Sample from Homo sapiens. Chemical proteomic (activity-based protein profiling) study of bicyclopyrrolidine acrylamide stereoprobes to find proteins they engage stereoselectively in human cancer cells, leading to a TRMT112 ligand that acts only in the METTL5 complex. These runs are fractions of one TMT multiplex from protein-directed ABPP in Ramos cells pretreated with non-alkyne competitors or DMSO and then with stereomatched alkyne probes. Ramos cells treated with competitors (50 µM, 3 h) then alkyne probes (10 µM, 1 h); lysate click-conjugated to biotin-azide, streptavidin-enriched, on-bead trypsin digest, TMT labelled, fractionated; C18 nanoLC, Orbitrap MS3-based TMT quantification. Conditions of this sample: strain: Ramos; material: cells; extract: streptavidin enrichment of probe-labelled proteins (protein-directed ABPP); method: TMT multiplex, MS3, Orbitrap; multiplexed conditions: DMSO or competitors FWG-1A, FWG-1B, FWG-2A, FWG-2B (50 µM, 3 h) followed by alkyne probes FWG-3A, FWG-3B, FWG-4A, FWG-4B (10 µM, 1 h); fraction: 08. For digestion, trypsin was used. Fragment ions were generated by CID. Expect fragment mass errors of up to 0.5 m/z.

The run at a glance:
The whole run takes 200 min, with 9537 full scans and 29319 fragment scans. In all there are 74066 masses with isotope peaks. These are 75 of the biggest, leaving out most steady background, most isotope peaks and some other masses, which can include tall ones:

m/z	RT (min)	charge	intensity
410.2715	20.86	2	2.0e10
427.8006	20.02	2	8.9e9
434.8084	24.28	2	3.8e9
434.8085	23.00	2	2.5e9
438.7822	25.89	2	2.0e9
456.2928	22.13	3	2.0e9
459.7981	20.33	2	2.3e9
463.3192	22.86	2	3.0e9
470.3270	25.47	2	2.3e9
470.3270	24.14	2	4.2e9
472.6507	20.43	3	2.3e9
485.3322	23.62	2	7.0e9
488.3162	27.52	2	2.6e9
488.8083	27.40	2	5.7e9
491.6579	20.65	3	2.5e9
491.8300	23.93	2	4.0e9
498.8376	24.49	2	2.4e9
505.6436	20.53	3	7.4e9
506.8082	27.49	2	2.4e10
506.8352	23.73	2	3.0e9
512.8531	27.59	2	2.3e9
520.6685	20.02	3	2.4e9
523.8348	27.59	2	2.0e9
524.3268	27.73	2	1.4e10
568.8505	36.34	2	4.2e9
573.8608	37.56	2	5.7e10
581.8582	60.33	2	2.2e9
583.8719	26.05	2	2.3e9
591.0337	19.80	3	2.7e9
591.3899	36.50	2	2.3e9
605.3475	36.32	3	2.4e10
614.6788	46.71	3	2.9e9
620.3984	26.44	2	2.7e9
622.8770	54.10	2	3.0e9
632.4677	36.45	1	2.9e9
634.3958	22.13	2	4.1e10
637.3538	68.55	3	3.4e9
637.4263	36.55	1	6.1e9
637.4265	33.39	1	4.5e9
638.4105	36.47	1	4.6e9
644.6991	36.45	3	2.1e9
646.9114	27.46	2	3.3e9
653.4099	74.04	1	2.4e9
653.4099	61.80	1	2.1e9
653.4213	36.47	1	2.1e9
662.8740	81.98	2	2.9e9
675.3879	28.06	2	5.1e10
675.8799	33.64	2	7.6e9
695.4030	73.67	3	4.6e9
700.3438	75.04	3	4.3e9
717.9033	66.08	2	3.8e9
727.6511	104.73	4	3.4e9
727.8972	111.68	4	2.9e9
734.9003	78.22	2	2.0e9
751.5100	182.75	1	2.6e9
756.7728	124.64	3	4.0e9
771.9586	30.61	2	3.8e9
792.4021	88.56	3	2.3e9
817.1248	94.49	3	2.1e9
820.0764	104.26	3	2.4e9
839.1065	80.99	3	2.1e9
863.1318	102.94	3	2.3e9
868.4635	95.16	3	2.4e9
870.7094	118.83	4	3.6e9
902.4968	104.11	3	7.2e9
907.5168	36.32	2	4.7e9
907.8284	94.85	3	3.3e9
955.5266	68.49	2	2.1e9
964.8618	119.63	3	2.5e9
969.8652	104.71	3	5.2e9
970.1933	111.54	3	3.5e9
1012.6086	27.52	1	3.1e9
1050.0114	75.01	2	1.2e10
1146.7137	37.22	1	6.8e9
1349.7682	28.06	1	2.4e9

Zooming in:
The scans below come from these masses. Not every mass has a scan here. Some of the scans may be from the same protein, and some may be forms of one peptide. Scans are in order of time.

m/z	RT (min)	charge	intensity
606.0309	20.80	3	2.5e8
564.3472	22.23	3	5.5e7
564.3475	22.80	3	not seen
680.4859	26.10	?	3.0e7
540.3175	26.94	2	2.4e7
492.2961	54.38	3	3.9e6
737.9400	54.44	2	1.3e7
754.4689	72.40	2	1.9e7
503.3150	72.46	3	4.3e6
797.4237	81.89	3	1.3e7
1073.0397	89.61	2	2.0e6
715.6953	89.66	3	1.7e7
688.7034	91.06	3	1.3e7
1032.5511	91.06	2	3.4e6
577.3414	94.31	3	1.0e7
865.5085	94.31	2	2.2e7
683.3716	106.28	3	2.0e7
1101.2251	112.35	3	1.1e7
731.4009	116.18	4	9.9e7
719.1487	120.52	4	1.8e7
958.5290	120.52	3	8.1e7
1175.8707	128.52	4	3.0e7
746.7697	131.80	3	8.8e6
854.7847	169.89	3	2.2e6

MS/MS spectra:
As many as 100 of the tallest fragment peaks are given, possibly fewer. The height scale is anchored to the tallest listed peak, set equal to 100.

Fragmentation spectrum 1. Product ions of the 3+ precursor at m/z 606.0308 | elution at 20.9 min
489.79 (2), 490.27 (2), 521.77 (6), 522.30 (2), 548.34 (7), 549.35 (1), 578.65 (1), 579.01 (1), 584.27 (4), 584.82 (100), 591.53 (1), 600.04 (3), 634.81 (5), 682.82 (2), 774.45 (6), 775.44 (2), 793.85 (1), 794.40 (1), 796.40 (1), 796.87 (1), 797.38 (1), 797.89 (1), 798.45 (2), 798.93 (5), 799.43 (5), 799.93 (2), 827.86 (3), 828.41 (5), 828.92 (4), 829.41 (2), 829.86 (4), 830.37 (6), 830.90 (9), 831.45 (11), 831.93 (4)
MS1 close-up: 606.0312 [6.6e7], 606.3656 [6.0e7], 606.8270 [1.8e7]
Call: (tmtpro)-M(ox)TGK(tmtpro)PEPK(tmtpro)
Confidence: fairly confident, 90%
Annotated peaks:
- y2, 548.34
- y4, 774.45
- b4^2+, 521.77
- y2 13C, 549.35
- y4 13C, 775.44

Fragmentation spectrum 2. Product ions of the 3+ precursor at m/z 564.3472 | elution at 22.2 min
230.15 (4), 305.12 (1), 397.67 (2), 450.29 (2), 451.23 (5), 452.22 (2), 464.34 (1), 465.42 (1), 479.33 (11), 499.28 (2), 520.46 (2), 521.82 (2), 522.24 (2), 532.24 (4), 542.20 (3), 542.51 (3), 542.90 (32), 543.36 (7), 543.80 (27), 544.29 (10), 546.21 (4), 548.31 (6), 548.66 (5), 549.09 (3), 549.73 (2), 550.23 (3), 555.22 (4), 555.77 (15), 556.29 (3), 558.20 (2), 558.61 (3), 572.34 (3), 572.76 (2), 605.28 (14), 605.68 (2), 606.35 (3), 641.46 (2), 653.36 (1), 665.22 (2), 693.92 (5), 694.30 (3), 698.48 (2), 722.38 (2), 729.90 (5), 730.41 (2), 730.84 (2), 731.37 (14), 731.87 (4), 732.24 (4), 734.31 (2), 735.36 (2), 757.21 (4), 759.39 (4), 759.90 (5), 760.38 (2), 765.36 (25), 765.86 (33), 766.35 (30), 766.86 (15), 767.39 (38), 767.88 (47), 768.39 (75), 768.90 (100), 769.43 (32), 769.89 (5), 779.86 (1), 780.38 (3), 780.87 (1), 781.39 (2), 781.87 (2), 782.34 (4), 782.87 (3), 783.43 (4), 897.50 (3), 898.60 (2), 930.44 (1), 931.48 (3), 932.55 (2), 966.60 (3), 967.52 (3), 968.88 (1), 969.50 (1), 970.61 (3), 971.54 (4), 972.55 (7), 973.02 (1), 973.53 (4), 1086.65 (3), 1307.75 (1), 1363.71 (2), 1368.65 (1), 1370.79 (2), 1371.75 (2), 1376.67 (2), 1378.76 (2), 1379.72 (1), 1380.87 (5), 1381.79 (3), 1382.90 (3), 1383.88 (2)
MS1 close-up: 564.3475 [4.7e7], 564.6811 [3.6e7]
Call: (tmtpro)-GK(tmtpro)YEGPK(tmtpro)
Confidence: fairly confident, 90%
Annotated peaks:
- y1, 451.23
- y2, 548.31
- y3, 605.28
- y4, 734.31
- y5, 897.50
- b3^2+, 479.33
- b4, 1086.65
- b4^2+, 544.29
- b5^2+, 572.34
- a2, 766.35
- y1 13C, 452.22

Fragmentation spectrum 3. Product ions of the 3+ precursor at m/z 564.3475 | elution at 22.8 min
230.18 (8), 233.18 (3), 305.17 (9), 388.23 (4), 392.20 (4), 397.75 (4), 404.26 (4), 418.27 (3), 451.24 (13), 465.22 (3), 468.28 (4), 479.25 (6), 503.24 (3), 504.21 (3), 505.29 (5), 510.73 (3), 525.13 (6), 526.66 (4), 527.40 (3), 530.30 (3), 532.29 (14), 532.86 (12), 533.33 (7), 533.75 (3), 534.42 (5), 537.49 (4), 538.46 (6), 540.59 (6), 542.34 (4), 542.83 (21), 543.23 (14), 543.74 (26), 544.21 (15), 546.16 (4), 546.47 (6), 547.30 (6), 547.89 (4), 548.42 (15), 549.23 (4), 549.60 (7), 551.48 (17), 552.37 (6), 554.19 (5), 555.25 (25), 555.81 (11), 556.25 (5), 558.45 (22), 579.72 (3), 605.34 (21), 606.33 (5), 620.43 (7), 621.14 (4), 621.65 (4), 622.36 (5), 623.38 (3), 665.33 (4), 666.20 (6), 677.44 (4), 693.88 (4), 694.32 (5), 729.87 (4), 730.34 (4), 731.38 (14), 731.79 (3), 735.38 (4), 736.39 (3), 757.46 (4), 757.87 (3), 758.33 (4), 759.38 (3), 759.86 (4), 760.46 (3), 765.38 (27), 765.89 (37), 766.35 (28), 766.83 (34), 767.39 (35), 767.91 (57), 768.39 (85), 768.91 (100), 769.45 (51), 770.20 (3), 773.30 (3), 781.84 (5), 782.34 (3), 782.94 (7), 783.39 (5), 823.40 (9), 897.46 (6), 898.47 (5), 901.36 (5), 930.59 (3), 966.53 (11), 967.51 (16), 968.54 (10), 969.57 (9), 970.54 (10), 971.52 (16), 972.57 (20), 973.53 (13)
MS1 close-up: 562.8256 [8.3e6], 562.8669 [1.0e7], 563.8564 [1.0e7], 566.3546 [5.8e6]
The same precursor as scan 2. Shared peaks include scan 2's y1, y2, y3 and y5.
Call: (tmtpro)-GK(tmtpro)YEGPK(tmtpro)
Confidence: fairly confident, 90%
Annotated peaks:
- y1, 451.24
- y2, 548.42
- y3, 605.34
- y5, 897.46
- b4^2+, 543.74
- a2, 766.35
- precursor-H2O^3+, 558.45
- y2 13C, 549.23
- y3 13C, 606.33

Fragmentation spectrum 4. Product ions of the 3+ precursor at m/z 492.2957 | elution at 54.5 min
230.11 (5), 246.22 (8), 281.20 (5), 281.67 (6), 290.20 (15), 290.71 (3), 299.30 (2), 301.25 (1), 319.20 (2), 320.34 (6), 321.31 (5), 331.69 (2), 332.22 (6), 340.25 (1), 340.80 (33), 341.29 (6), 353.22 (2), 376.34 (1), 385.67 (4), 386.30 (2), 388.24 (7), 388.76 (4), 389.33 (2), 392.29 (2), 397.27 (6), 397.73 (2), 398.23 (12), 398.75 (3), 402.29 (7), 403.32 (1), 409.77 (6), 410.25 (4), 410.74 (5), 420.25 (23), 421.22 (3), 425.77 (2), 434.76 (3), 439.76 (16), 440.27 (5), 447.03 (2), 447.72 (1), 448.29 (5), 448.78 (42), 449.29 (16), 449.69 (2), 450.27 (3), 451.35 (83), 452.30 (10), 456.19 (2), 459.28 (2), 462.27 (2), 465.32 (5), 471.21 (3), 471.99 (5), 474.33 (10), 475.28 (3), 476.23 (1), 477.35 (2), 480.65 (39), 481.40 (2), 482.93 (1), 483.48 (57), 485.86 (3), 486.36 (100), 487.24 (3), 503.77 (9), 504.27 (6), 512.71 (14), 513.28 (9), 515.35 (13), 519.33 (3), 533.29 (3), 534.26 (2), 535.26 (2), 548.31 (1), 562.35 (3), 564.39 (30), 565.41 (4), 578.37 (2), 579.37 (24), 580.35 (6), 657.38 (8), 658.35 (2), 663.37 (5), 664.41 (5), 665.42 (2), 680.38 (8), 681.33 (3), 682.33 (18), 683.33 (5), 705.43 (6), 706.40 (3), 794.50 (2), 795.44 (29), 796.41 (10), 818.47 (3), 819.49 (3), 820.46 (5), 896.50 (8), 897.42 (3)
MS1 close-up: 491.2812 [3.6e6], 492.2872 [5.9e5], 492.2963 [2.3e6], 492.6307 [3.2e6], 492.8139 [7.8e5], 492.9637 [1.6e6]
Call: (tmtpro)-ETFLTQK(tmtpro)
Confidence: confident, 99%
Annotated peaks:
- y1, 451.35
- y2, 579.37
- y2^2+, 290.20
- y3, 680.38
- y3^2+, 340.80
- y4^2+, 397.27
- b3, 682.33
- b4, 795.44
- b4^2+, 398.23
- b5, 896.50
- b5^2+, 448.78
- y2-NH3, 562.35
- y3-NH3, 663.37
- b5-H2O^2+, 439.76
- b6-H2O^2+, 503.77
- precursor-H2O^3+, 486.36
- y1 13C, 452.30
- y2 13C, 580.35
- y3 13C, 681.33
- b3 13C, 683.33
- b4 13C, 796.41
- b5 13C, 897.42

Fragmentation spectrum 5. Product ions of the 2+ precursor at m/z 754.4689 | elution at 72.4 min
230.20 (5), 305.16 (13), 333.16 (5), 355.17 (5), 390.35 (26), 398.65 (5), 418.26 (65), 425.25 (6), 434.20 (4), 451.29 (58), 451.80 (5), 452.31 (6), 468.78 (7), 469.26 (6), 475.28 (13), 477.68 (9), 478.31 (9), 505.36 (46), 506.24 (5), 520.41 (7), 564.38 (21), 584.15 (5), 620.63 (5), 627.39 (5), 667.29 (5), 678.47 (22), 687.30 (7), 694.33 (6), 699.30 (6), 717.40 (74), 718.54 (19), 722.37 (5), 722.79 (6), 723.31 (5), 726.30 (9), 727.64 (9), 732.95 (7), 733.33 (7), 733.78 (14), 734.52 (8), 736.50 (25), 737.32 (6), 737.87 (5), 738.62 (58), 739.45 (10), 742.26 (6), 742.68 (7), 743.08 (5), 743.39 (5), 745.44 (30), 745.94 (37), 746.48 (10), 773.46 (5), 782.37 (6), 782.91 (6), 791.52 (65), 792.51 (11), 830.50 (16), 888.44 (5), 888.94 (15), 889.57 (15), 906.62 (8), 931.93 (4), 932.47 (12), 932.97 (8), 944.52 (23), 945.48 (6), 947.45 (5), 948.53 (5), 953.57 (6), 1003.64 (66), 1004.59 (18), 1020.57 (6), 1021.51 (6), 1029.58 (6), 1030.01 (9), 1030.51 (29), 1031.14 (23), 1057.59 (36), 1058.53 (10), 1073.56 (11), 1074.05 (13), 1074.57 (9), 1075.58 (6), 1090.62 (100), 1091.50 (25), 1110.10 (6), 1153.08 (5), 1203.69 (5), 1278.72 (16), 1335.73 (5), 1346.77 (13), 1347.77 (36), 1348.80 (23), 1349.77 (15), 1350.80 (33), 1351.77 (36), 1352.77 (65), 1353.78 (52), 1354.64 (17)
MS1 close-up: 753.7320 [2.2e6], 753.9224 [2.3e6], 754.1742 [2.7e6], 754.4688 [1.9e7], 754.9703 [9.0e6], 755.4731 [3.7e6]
Call: (tmtpro)-ISPDLNIK(tmtpro)
Confidence: confident, 99%
Annotated peaks:
- y1, 451.29
- y2, 564.38
- y3, 678.47
- y4, 791.52
- y5, 906.62
- y6, 1003.64
- y7, 1090.62
- b1, 418.26
- b2, 505.36
- b4, 717.40
- b5, 830.50
- b6, 944.52
- b7, 1057.59
- y1-NH3, 434.20
- y4-H2O, 773.46
- y5-H2O, 888.44
- y5-NH3, 889.57
- y7-NH3, 1073.56
- b4-H2O, 699.30
- a1, 390.35
- a7, 1029.58
- precursor-H2O^2+, 745.94
- b2 13C, 506.24
- b4 13C, 718.54
- y4 13C, 792.51
- b6 13C, 945.48
- y6 13C, 1004.59
- b7 13C, 1058.53
- y7 13C, 1091.50

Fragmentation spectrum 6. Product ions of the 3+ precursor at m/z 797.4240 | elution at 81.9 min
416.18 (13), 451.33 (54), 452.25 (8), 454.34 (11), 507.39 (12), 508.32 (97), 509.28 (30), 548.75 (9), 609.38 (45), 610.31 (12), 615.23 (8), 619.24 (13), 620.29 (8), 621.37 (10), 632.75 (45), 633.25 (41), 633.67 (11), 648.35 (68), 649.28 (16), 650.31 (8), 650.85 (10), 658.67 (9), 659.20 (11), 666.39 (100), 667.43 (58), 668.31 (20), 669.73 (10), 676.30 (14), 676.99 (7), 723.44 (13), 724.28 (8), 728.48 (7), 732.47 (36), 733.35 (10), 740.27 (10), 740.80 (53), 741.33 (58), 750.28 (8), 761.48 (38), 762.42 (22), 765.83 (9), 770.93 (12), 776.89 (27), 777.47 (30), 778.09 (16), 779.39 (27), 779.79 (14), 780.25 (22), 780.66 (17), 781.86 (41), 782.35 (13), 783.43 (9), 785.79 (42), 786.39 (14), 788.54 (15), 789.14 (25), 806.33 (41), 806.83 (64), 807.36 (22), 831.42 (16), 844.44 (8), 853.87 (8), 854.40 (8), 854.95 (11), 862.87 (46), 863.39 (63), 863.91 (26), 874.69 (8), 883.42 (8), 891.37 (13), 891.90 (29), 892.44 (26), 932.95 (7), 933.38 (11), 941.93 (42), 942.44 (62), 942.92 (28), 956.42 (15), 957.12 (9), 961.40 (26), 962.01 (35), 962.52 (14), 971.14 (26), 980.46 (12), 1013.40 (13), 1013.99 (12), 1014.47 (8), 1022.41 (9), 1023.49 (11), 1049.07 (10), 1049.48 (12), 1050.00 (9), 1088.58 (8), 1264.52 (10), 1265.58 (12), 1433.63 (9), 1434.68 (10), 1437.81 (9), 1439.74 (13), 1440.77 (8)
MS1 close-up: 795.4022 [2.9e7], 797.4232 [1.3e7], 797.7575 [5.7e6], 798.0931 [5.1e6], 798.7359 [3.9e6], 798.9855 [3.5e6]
Call: (tmtpro)-ESAMNNAGNASFILGTGK(tmtpro)
Confidence: confident, 99%
Annotated peaks:
- y1, 451.33
- y2, 508.32
- y3, 609.38
- y4, 666.39
- y5, 779.39
- y6, 892.44
- y12, 1439.74
- y13^2+, 777.47
- b4, 723.44
- b7, 1022.41
- b10, 1264.52
- b10^2+, 632.75
- b13^2+, 806.83
- b14^2+, 863.39
- b16^2+, 942.44
- y6-H2O, 874.69
- b12-H2O^2+, 740.80
- b14-H2O^2+, 853.87
- b16-H2O^2+, 932.95
- y1 13C, 452.25
- y2 13C, 509.28
- y3 13C, 610.31
- y12 13C, 1440.77

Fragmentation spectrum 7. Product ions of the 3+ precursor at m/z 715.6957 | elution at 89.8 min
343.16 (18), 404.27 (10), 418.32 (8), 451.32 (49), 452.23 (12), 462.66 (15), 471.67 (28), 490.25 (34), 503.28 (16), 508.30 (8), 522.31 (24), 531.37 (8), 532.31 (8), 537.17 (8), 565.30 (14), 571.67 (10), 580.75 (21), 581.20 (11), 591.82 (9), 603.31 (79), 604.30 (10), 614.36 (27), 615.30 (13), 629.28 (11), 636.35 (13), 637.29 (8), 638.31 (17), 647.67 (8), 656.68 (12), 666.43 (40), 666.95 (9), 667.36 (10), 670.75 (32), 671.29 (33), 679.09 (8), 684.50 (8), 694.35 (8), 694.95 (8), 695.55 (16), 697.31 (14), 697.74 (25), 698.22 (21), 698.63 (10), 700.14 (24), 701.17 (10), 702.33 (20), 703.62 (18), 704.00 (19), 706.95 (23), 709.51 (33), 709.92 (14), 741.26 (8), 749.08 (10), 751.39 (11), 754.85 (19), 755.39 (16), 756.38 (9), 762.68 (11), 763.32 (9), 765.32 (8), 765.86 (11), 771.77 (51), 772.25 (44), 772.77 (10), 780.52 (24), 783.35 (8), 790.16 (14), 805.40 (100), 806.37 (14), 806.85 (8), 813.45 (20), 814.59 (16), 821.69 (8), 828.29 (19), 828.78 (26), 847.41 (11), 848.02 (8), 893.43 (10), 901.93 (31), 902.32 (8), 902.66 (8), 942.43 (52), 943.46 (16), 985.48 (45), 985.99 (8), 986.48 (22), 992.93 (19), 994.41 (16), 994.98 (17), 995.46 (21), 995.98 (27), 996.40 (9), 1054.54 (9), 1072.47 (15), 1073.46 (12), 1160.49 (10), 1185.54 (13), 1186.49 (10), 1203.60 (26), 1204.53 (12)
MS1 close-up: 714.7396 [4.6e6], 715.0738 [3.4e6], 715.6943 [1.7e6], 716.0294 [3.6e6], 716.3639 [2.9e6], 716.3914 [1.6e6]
Call: (tmtpro)-VVYFGDSMHSDIFPAR
Confidence: confident, 99%
Annotated peaks:
- y3, 343.16
- y4, 490.25
- y5, 603.31
- y7, 805.40
- y8, 942.43
- y8^2+, 471.67
- y10, 1160.49
- y10^2+, 580.75
- y12^2+, 666.95
- b1, 404.27
- b2, 503.28
- b3, 666.43
- b4, 813.45
- b6, 985.48
- b7, 1072.47
- b8, 1203.60
- b9^2+, 671.29
- b11^2+, 771.77
- b13^2+, 901.93
- b15^2+, 985.99
- b7-H2O, 1054.54
- y11^2+ or a3, 638.31
- y5 13C, 604.30
- y7 13C, 806.37
- y8 13C, 943.46
- b8 13C, 1204.53

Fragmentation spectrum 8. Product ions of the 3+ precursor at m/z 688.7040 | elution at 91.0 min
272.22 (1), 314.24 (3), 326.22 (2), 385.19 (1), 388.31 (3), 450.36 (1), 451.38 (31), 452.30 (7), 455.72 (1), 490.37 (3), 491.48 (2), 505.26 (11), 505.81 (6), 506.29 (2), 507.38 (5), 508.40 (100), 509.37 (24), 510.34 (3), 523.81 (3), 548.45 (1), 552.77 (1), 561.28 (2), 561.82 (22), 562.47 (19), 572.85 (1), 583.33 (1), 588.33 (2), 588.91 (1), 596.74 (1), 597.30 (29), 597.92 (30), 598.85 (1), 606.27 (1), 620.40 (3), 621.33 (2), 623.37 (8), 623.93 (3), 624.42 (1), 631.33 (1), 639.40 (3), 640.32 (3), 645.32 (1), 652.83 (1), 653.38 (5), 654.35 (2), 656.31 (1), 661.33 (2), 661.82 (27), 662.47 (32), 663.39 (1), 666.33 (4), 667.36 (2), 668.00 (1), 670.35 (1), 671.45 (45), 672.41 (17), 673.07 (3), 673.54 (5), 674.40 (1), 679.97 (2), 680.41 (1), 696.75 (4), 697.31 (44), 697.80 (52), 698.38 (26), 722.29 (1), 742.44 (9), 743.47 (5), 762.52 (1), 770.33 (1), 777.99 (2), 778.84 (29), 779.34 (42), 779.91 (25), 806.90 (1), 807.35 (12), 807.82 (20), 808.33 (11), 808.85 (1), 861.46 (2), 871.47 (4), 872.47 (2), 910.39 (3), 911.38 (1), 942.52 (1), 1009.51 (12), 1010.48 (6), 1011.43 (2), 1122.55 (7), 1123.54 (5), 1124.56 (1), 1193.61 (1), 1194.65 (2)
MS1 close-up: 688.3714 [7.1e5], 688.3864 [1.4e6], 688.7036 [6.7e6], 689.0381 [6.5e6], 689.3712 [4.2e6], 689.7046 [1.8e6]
Call: (tmtpro)-M(ox)MTPEVLAEAYGK(tmtpro)
Confidence: fairly confident, 95%
Also possible: (tmtpro)-MM(ox)TPEVLAEAYGK(tmtpro), doubtful, 5%
Annotated peaks (first sequence):
- y1, 451.38
- y2, 508.40
- y3, 671.45
- y4, 742.44
- y5, 871.47
- b1, 452.30
- b5, 910.39
- b6, 1009.51
- b6^2+, 505.26
- b7, 1122.55
- b7^2+, 561.82
- b8^2+, 597.30
- b9^2+, 661.82
- b10^2+, 697.80
- b11^2+, 779.34
- b12^2+, 807.82
- y2-H2O, 490.37
- b3-H2O, 666.33
- y2 13C, 509.37
- b3-H2O 13C, 667.36
- y3 13C, 672.41
- y4 13C, 743.47
- y5 13C, 872.47
- b5 13C, 911.38
- b6 13C, 1010.48
- b7 13C, 1123.54

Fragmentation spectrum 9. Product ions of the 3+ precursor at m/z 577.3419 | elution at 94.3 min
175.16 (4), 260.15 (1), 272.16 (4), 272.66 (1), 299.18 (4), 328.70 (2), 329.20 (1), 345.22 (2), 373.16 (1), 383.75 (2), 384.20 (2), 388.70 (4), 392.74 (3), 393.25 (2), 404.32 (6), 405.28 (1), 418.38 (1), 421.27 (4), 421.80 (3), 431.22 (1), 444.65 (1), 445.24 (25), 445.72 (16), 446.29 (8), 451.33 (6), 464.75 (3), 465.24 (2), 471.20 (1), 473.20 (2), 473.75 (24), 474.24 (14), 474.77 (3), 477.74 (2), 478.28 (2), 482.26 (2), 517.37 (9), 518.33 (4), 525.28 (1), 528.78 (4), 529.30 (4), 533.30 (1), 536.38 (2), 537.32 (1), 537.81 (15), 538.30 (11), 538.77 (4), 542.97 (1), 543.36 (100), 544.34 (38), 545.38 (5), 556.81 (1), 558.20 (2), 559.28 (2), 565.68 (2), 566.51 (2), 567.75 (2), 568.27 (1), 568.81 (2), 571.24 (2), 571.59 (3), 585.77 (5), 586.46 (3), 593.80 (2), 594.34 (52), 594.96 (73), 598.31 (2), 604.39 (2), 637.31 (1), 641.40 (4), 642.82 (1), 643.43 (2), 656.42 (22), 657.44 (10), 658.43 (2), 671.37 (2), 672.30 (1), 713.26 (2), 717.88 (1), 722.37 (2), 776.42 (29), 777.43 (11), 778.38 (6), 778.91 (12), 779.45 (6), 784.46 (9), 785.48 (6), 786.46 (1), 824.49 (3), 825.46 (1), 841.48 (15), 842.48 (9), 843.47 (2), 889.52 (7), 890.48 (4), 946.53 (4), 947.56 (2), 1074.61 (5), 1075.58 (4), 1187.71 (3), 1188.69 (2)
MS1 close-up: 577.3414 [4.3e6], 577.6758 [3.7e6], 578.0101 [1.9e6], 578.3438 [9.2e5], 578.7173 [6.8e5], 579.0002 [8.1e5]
Call: (tmtpro)-VLSGDLGQLPTGIR
Confidence: confident, 99%
Annotated peaks:
- y1, 175.16
- y3, 345.22
- y4, 446.29
- y5, 543.36
- y5^2+, 272.16
- y6, 656.42
- y6^2+, 328.70
- y7, 784.46
- y7^2+, 392.74
- y8, 841.48
- y8^2+, 421.27
- y9^2+, 477.74
- b1, 404.32
- b2, 517.37
- b3, 604.39
- b5, 776.42
- b6, 889.52
- b6^2+, 445.24
- b7, 946.53
- b7^2+, 473.75
- b8, 1074.61
- b8^2+, 537.81
- b9, 1187.71
- b9^2+, 594.34
- b13^2+, 778.91
- y8-NH3, 824.49
- b3-H2O, 586.46
- b7-H2O^2+, 464.75
- b8-H2O^2+, 528.78
- b1 13C, 405.28
- b2 13C, 518.33
- y5 13C, 544.34
- y6 13C, 657.44
- b5 13C, 777.43
- y7 13C, 785.48
- y8-NH3 13C, 825.46
- y8 13C, 842.48
- b6 13C, 890.48
- b7 13C, 947.56
- b8 13C, 1075.58
- b9 13C, 1188.69

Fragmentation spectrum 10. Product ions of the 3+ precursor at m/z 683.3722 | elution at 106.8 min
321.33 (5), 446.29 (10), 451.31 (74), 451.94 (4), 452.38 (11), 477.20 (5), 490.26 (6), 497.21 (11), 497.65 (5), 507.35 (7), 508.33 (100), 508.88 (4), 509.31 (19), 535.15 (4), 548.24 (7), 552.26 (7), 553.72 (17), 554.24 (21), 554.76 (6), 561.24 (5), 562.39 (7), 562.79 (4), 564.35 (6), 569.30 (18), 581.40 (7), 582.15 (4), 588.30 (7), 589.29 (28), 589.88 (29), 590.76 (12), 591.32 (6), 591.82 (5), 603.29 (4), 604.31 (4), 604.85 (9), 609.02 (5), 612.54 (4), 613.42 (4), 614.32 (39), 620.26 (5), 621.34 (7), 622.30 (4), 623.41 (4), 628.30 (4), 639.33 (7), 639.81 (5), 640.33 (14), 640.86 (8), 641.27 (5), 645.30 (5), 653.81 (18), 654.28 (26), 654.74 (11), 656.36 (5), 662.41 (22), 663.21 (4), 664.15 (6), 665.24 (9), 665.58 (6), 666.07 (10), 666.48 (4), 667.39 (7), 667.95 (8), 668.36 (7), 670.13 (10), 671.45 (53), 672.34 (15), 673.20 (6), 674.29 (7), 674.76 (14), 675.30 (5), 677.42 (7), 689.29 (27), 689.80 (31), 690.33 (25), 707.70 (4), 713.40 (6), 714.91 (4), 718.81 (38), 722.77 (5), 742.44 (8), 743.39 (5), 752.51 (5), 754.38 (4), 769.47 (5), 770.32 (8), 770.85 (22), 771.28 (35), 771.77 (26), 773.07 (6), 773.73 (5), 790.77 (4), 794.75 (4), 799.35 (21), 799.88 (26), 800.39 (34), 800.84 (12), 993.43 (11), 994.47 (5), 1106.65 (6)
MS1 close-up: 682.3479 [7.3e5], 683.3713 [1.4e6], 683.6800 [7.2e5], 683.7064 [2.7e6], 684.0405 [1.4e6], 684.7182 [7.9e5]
Compared with scan 8, the neutral mass is about 16.00 Da lighter. Shared peaks include that scan's y1, y2, y3 and y4. Moved by the same mass, divided by the ion's charge: that scan's b6 to 993.43, b6^2+ to 497.21, b7 to 1106.65, b7^2+ to 554.24, b8^2+ to 589.29.
Call: (tmtpro)-MMTPEVLAEAYGK(tmtpro)
Confidence: confident, 99%
Annotated peaks:
- y1, 451.31
- y2, 508.33
- y3, 671.45
- y4, 742.44
- b6, 993.43
- b6^2+, 497.21
- b7, 1106.65
- b7^2+, 554.24
- b8^2+, 589.29
- b9^2+, 653.81
- b10^2+, 689.80
- b11^2+, 771.28
- b12^2+, 799.88
- a3, 640.33
- y3 13C, 672.34
- y4 13C, 743.39
- b6 13C, 994.47

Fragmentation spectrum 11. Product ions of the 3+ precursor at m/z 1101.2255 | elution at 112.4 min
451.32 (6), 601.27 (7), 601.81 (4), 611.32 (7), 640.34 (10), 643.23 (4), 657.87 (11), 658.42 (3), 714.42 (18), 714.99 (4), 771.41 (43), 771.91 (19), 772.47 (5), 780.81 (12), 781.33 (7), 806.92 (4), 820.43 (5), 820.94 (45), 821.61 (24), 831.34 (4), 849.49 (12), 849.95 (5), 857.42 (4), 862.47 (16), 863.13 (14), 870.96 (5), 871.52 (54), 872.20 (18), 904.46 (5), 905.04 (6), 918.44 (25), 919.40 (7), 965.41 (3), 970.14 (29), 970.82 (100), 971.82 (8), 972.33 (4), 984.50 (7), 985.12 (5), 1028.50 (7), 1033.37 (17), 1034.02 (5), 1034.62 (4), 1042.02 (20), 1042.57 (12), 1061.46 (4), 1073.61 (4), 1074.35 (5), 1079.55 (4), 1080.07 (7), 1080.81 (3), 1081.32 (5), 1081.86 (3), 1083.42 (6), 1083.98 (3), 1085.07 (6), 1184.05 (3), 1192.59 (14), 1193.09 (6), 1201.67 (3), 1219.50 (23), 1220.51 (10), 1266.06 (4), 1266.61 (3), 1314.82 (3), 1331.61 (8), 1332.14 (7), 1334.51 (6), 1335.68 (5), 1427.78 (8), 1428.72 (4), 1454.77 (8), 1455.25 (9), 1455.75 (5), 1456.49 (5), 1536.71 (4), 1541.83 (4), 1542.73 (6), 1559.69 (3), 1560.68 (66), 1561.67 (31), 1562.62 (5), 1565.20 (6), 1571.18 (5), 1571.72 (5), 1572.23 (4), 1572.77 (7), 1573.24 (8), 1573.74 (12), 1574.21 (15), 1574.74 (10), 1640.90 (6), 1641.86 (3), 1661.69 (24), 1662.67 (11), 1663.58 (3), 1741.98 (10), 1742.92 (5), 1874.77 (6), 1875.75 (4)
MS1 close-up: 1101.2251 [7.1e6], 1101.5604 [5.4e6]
Call: (tmtpro)-GYDK(tmtpro)ELLNVTPEDWDFC(cam)C(cam)K(tmtpro)
Confidence: confident, 99%
Annotated peaks:
- y1, 451.32
- y2, 611.32
- y3, 771.41
- y4, 918.44
- y5, 1033.37
- y6, 1219.50
- y7, 1334.51
- y9, 1560.68
- y9^2+, 780.81
- y10, 1661.69
- y10^2+, 831.34
- y12, 1874.77
- y16^2+, 1331.61
- b3, 640.34
- b5, 1201.67
- b6, 1314.82
- b6^2+, 657.87
- b7, 1427.78
- b7^2+, 714.42
- b8, 1541.83
- b9, 1640.90
- b9^2+, 820.94
- b10, 1741.98
- b10^2+, 871.52
- b12^2+, 984.50
- b15^2+, 1192.59
- b16^2+, 1266.06
- b10-H2O^2+, 862.47
- y9-H2O^2+ or b8^2+, 771.91
- b13^2+ or y14-H2O^2+, 1042.02
- y4 13C, 919.40
- y6 13C, 1220.51
- y7 13C, 1335.68
- b7 13C, 1428.72
- y9 13C, 1561.67
- b9 13C, 1641.86
- y10 13C, 1662.67
- b10 13C, 1742.92
- y12 13C, 1875.75

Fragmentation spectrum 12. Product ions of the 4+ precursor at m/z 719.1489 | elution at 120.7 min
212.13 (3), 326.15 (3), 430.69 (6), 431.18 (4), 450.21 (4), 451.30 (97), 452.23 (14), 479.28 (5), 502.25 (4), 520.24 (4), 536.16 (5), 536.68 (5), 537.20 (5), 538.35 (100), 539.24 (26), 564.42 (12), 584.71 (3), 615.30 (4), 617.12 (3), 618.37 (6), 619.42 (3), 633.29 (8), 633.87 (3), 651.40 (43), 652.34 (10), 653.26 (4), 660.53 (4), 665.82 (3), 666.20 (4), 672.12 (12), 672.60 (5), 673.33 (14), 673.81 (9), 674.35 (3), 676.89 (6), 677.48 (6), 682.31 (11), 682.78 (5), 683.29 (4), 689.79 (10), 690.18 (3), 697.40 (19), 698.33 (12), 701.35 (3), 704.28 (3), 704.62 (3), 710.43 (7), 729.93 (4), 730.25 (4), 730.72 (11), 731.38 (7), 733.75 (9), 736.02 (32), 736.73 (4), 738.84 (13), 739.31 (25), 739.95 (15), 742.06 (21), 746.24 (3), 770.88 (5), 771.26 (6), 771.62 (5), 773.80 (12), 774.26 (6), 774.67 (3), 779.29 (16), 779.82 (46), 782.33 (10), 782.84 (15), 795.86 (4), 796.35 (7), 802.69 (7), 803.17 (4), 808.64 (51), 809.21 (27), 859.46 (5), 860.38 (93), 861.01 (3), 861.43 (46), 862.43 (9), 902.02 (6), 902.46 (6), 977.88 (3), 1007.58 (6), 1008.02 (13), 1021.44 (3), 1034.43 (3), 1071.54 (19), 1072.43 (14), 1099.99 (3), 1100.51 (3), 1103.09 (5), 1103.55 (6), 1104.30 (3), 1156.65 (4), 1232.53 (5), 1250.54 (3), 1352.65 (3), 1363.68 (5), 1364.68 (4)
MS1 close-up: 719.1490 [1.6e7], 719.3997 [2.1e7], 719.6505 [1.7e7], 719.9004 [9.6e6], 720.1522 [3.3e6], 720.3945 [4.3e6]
Call: (tmtpro)-TAGYYPNPPLVLSSDETLISK(tmtpro)
Confidence: fairly confident, 90%
Annotated peaks:
- y1, 451.30
- y2, 538.35
- y3, 651.40
- y14^2+, 902.02
- y16^2+, 1008.02
- b4, 697.40
- b5, 860.38
- b7, 1071.54
- b11^2+, 739.31
- b10^2+ or y10-H2O^2+, 689.79
- y1 13C, 452.23
- y2 13C, 539.24
- y3 13C, 652.34
- b7 13C, 1072.43

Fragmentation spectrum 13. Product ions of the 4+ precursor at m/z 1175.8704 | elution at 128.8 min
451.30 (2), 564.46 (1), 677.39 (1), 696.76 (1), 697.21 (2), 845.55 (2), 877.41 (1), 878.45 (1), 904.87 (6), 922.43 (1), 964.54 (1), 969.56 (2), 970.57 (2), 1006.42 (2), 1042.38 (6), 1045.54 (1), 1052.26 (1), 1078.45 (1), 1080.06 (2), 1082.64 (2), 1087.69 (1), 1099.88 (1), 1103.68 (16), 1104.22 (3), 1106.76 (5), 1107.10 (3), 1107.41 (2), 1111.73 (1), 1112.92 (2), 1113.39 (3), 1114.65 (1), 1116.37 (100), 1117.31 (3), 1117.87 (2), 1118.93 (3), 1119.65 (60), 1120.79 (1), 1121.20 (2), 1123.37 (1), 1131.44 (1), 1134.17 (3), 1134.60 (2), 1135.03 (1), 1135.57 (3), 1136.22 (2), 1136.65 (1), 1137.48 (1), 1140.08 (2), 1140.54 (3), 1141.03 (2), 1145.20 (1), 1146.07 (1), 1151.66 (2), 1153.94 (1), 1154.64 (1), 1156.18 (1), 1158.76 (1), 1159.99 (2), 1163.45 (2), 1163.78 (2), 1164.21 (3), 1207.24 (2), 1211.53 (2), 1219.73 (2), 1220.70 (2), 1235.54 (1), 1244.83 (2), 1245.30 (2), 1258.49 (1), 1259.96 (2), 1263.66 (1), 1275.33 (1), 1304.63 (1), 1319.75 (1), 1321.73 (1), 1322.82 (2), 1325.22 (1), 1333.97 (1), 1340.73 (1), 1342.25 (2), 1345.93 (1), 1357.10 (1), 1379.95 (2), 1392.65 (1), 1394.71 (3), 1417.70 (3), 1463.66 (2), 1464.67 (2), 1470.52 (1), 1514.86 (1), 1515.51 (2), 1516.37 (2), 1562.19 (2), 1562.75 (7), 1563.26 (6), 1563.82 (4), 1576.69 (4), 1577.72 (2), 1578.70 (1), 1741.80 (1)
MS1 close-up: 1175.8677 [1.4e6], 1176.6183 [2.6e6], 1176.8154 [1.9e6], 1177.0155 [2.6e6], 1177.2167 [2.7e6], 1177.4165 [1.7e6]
Call: (tmtpro)-TLENDEEQEALPSLDK(tmtpro)PGWYSQGN(deam)AVHLYELLK(tmtpro)
Confidence: tentative, 40%
Also possible: (tmtpro)-TLENDEEQEALPSLDK(tmtpro)PGWYSQ(deam)GNAVHLYELLK(tmtpro), doubtful, 25%; (tmtpro)-TLENDEEQEALPSLDK(tmtpro)PGWYSQGNAVHLYELLK(tmtpro) picked at isotope +1, doubtful, 20%
Annotated peaks (first sequence):
- y1, 451.30
- y5, 969.56
- y17^2+, 1140.54
- y18^3+, 904.87
- y22^2+, 1562.75
- y22^3+, 1042.38
- y23^3+, 1080.06
- y24^3+, 1103.68
- b7, 1135.57
- b10, 1463.66
- b11, 1576.69
- b10 13C, 1464.67
- b11 13C, 1577.72

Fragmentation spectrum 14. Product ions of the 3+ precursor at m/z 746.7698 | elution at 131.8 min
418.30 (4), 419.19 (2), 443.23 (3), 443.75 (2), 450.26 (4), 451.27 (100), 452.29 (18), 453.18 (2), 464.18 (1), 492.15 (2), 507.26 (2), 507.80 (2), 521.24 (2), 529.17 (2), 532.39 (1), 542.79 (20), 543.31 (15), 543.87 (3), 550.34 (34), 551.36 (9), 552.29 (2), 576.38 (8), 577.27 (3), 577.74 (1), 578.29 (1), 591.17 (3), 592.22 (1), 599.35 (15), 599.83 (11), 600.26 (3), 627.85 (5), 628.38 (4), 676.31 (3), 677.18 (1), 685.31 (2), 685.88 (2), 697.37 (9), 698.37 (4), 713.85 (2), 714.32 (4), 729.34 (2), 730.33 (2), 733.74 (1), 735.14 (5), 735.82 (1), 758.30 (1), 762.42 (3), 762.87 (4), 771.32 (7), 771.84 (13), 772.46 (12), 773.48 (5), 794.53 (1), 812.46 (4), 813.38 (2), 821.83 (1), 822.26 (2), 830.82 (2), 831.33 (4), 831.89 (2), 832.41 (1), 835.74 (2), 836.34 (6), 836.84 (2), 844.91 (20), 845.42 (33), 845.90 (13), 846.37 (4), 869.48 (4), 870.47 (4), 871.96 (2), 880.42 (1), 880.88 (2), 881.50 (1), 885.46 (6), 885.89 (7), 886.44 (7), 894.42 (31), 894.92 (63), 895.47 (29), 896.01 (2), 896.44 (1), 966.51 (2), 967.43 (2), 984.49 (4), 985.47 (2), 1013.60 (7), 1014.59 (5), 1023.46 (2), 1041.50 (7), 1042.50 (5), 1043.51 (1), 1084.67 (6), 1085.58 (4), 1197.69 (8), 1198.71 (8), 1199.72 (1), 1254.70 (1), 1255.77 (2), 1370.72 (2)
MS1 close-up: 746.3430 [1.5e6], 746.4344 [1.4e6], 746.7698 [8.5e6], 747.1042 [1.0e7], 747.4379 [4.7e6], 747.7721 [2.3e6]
Call: (tmtpro)-LGTPVLQALGDGDFVK(tmtpro)
Confidence: confident, 99%
Annotated peaks:
- y1, 451.27
- y2, 550.34
- y3, 697.37
- y4, 812.46
- y5, 869.48
- y6, 984.49
- y7, 1041.50
- b1, 418.30
- b3, 576.38
- b5, 772.46
- b7, 1013.60
- b8, 1084.67
- b8^2+, 542.79
- b9, 1197.69
- b9^2+, 599.35
- b10^2+, 627.85
- b12^2+, 713.85
- b13^2+, 771.84
- b14^2+, 845.42
- b15^2+, 894.92
- y6-H2O, 966.51
- y6-NH3, 967.43
- b11-H2O^2+, 676.31
- b13-H2O^2+, 762.42
- y1 13C, 452.29
- y2 13C, 551.36
- b3 13C, 577.27
- y3 13C, 698.37
- b5 13C, 773.48
- y4 13C, 813.38
- y6 13C, 985.47
- b7 13C, 1014.59
- y7 13C, 1042.50
- b8 13C, 1085.58

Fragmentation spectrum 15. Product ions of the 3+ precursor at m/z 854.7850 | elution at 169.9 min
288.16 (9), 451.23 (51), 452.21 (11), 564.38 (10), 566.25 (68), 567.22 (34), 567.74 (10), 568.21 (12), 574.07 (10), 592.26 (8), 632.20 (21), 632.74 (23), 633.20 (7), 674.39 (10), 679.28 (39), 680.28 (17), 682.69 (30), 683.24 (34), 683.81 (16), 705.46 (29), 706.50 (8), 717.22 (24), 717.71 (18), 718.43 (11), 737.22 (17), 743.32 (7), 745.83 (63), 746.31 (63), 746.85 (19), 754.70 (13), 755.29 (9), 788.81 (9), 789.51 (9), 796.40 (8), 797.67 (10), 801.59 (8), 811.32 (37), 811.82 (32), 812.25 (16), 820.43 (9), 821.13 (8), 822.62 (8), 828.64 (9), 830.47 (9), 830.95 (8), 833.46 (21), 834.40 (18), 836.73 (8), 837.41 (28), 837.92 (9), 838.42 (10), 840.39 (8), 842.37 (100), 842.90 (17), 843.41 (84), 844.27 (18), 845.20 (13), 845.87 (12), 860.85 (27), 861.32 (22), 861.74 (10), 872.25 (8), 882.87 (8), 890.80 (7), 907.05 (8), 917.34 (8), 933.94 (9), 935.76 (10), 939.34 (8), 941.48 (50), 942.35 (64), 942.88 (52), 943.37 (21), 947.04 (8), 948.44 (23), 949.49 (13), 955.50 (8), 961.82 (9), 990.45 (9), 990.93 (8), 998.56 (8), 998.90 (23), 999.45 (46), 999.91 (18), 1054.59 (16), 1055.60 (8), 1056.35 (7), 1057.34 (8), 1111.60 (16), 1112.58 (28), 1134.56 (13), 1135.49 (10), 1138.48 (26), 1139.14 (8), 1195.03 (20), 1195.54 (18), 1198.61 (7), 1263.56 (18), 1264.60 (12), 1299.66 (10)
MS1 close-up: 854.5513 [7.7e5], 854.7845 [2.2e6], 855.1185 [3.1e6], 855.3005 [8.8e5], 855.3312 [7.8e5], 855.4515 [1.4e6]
Call: (tmtpro)-SSLIQDWETSGLVYLDYIR
Confidence: confident, 99%
Annotated peaks:
- y2, 288.16
- y3, 451.23
- y4, 566.25
- y5, 679.28
- y6, 842.37
- y7, 941.48
- y8, 1054.59
- y9, 1111.60
- y10, 1198.61
- y11, 1299.66
- b3, 592.26
- b4, 705.46
- b5, 833.46
- b6, 948.44
- b7, 1134.56
- b8, 1263.56
- b9^2+, 683.24
- b12^2+, 811.32
- b13^2+, 860.85
- b14^2+, 942.35
- b15^2+, 999.45
- b11-H2O^2+, 745.83
- a3, 564.38
- y3 13C, 452.21
- y5 13C, 680.28
- b4 13C, 706.50
- b6 13C, 949.49
- y8 13C, 1055.60
- b7 13C, 1135.49
- b8 13C, 1264.60

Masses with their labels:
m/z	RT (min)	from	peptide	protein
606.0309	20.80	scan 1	(tmtpro)-M(ox)TGK(tmtpro)PEPK(tmtpro)	NT5DC1
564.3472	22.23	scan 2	(tmtpro)-GK(tmtpro)YEGPK(tmtpro)	NT5DC1
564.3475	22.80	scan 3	(tmtpro)-GK(tmtpro)YEGPK(tmtpro)	NT5DC1
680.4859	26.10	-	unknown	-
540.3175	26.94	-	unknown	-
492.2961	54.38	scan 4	(tmtpro)-ETFLTQK(tmtpro)	NUP98
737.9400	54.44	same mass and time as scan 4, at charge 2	(tmtpro)-ETFLTQK(tmtpro)	NUP98
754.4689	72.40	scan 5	(tmtpro)-ISPDLNIK(tmtpro)	CDCA2
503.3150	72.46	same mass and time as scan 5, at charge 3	(tmtpro)-ISPDLNIK(tmtpro)	CDCA2
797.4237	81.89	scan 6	(tmtpro)-ESAMNNAGNASFILGTGK(tmtpro)	CDCA2
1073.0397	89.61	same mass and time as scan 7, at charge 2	(tmtpro)-VVYFGDSMHSDIFPAR	NT5DC1
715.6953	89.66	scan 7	(tmtpro)-VVYFGDSMHSDIFPAR	NT5DC1
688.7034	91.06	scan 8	(tmtpro)-M(ox)MTPEVLAEAYGK(tmtpro) (site uncertain)	NT5DC1
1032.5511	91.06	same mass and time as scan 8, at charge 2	(tmtpro)-M(ox)MTPEVLAEAYGK(tmtpro) (site uncertain)	NT5DC1
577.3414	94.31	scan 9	(tmtpro)-VLSGDLGQLPTGIR	PCK2
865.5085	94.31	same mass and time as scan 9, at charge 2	(tmtpro)-VLSGDLGQLPTGIR	PCK2
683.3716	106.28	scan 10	(tmtpro)-MMTPEVLAEAYGK(tmtpro)	NT5DC1
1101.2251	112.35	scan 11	(tmtpro)-GYDK(tmtpro)ELLNVTPEDWDFC(cam)C(cam)K(tmtpro)	NT5DC1
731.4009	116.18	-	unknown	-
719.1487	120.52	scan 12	(tmtpro)-TAGYYPNPPLVLSSDETLISK(tmtpro)	NT5DC1
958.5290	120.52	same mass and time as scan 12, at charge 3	(tmtpro)-TAGYYPNPPLVLSSDETLISK(tmtpro)	NT5DC1
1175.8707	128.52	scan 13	(tmtpro)-TLENDEEQEALPSLDK(tmtpro)PGWYSQGN(deam)AVHLYELLK(tmtpro) (modification uncertain)	NT5DC1
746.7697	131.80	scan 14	(tmtpro)-LGTPVLQALGDGDFVK(tmtpro)	PCK2
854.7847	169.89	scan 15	(tmtpro)-SSLIQDWETSGLVYLDYIR	NUP98

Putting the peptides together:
- Scans 1, 2, 3, 7, 8, 10, 11, 12 and 13: 7 peptides of 5'-nucleotidase domain-containing protein 1 (NT5DC1, Q5TFE4). These scans cover residues 46-64, 93-105, 266-298, 300-323, 358-364 and 435-455 of its 455 residues.
- Scans 4 and 15: 2 peptides of Nuclear pore complex protein Nup98-Nup96 (NUP98, P52948). These scans cover residues 1602-1608 and 1680-1698 of its 1817 residues.
- Scans 5 and 6: 2 peptides of Cell division cycle-associated protein 2 (CDCA2, Q69YH5). These scans cover residues 14-31 and 755-762 of its 1023 residues.
- Scans 9 and 14: 2 peptides of Phosphoenolpyruvate carboxykinase [GTP], mitochondrial (PCK2, Q16822). These scans cover residues 32-45 and 194-209 of its 640 residues.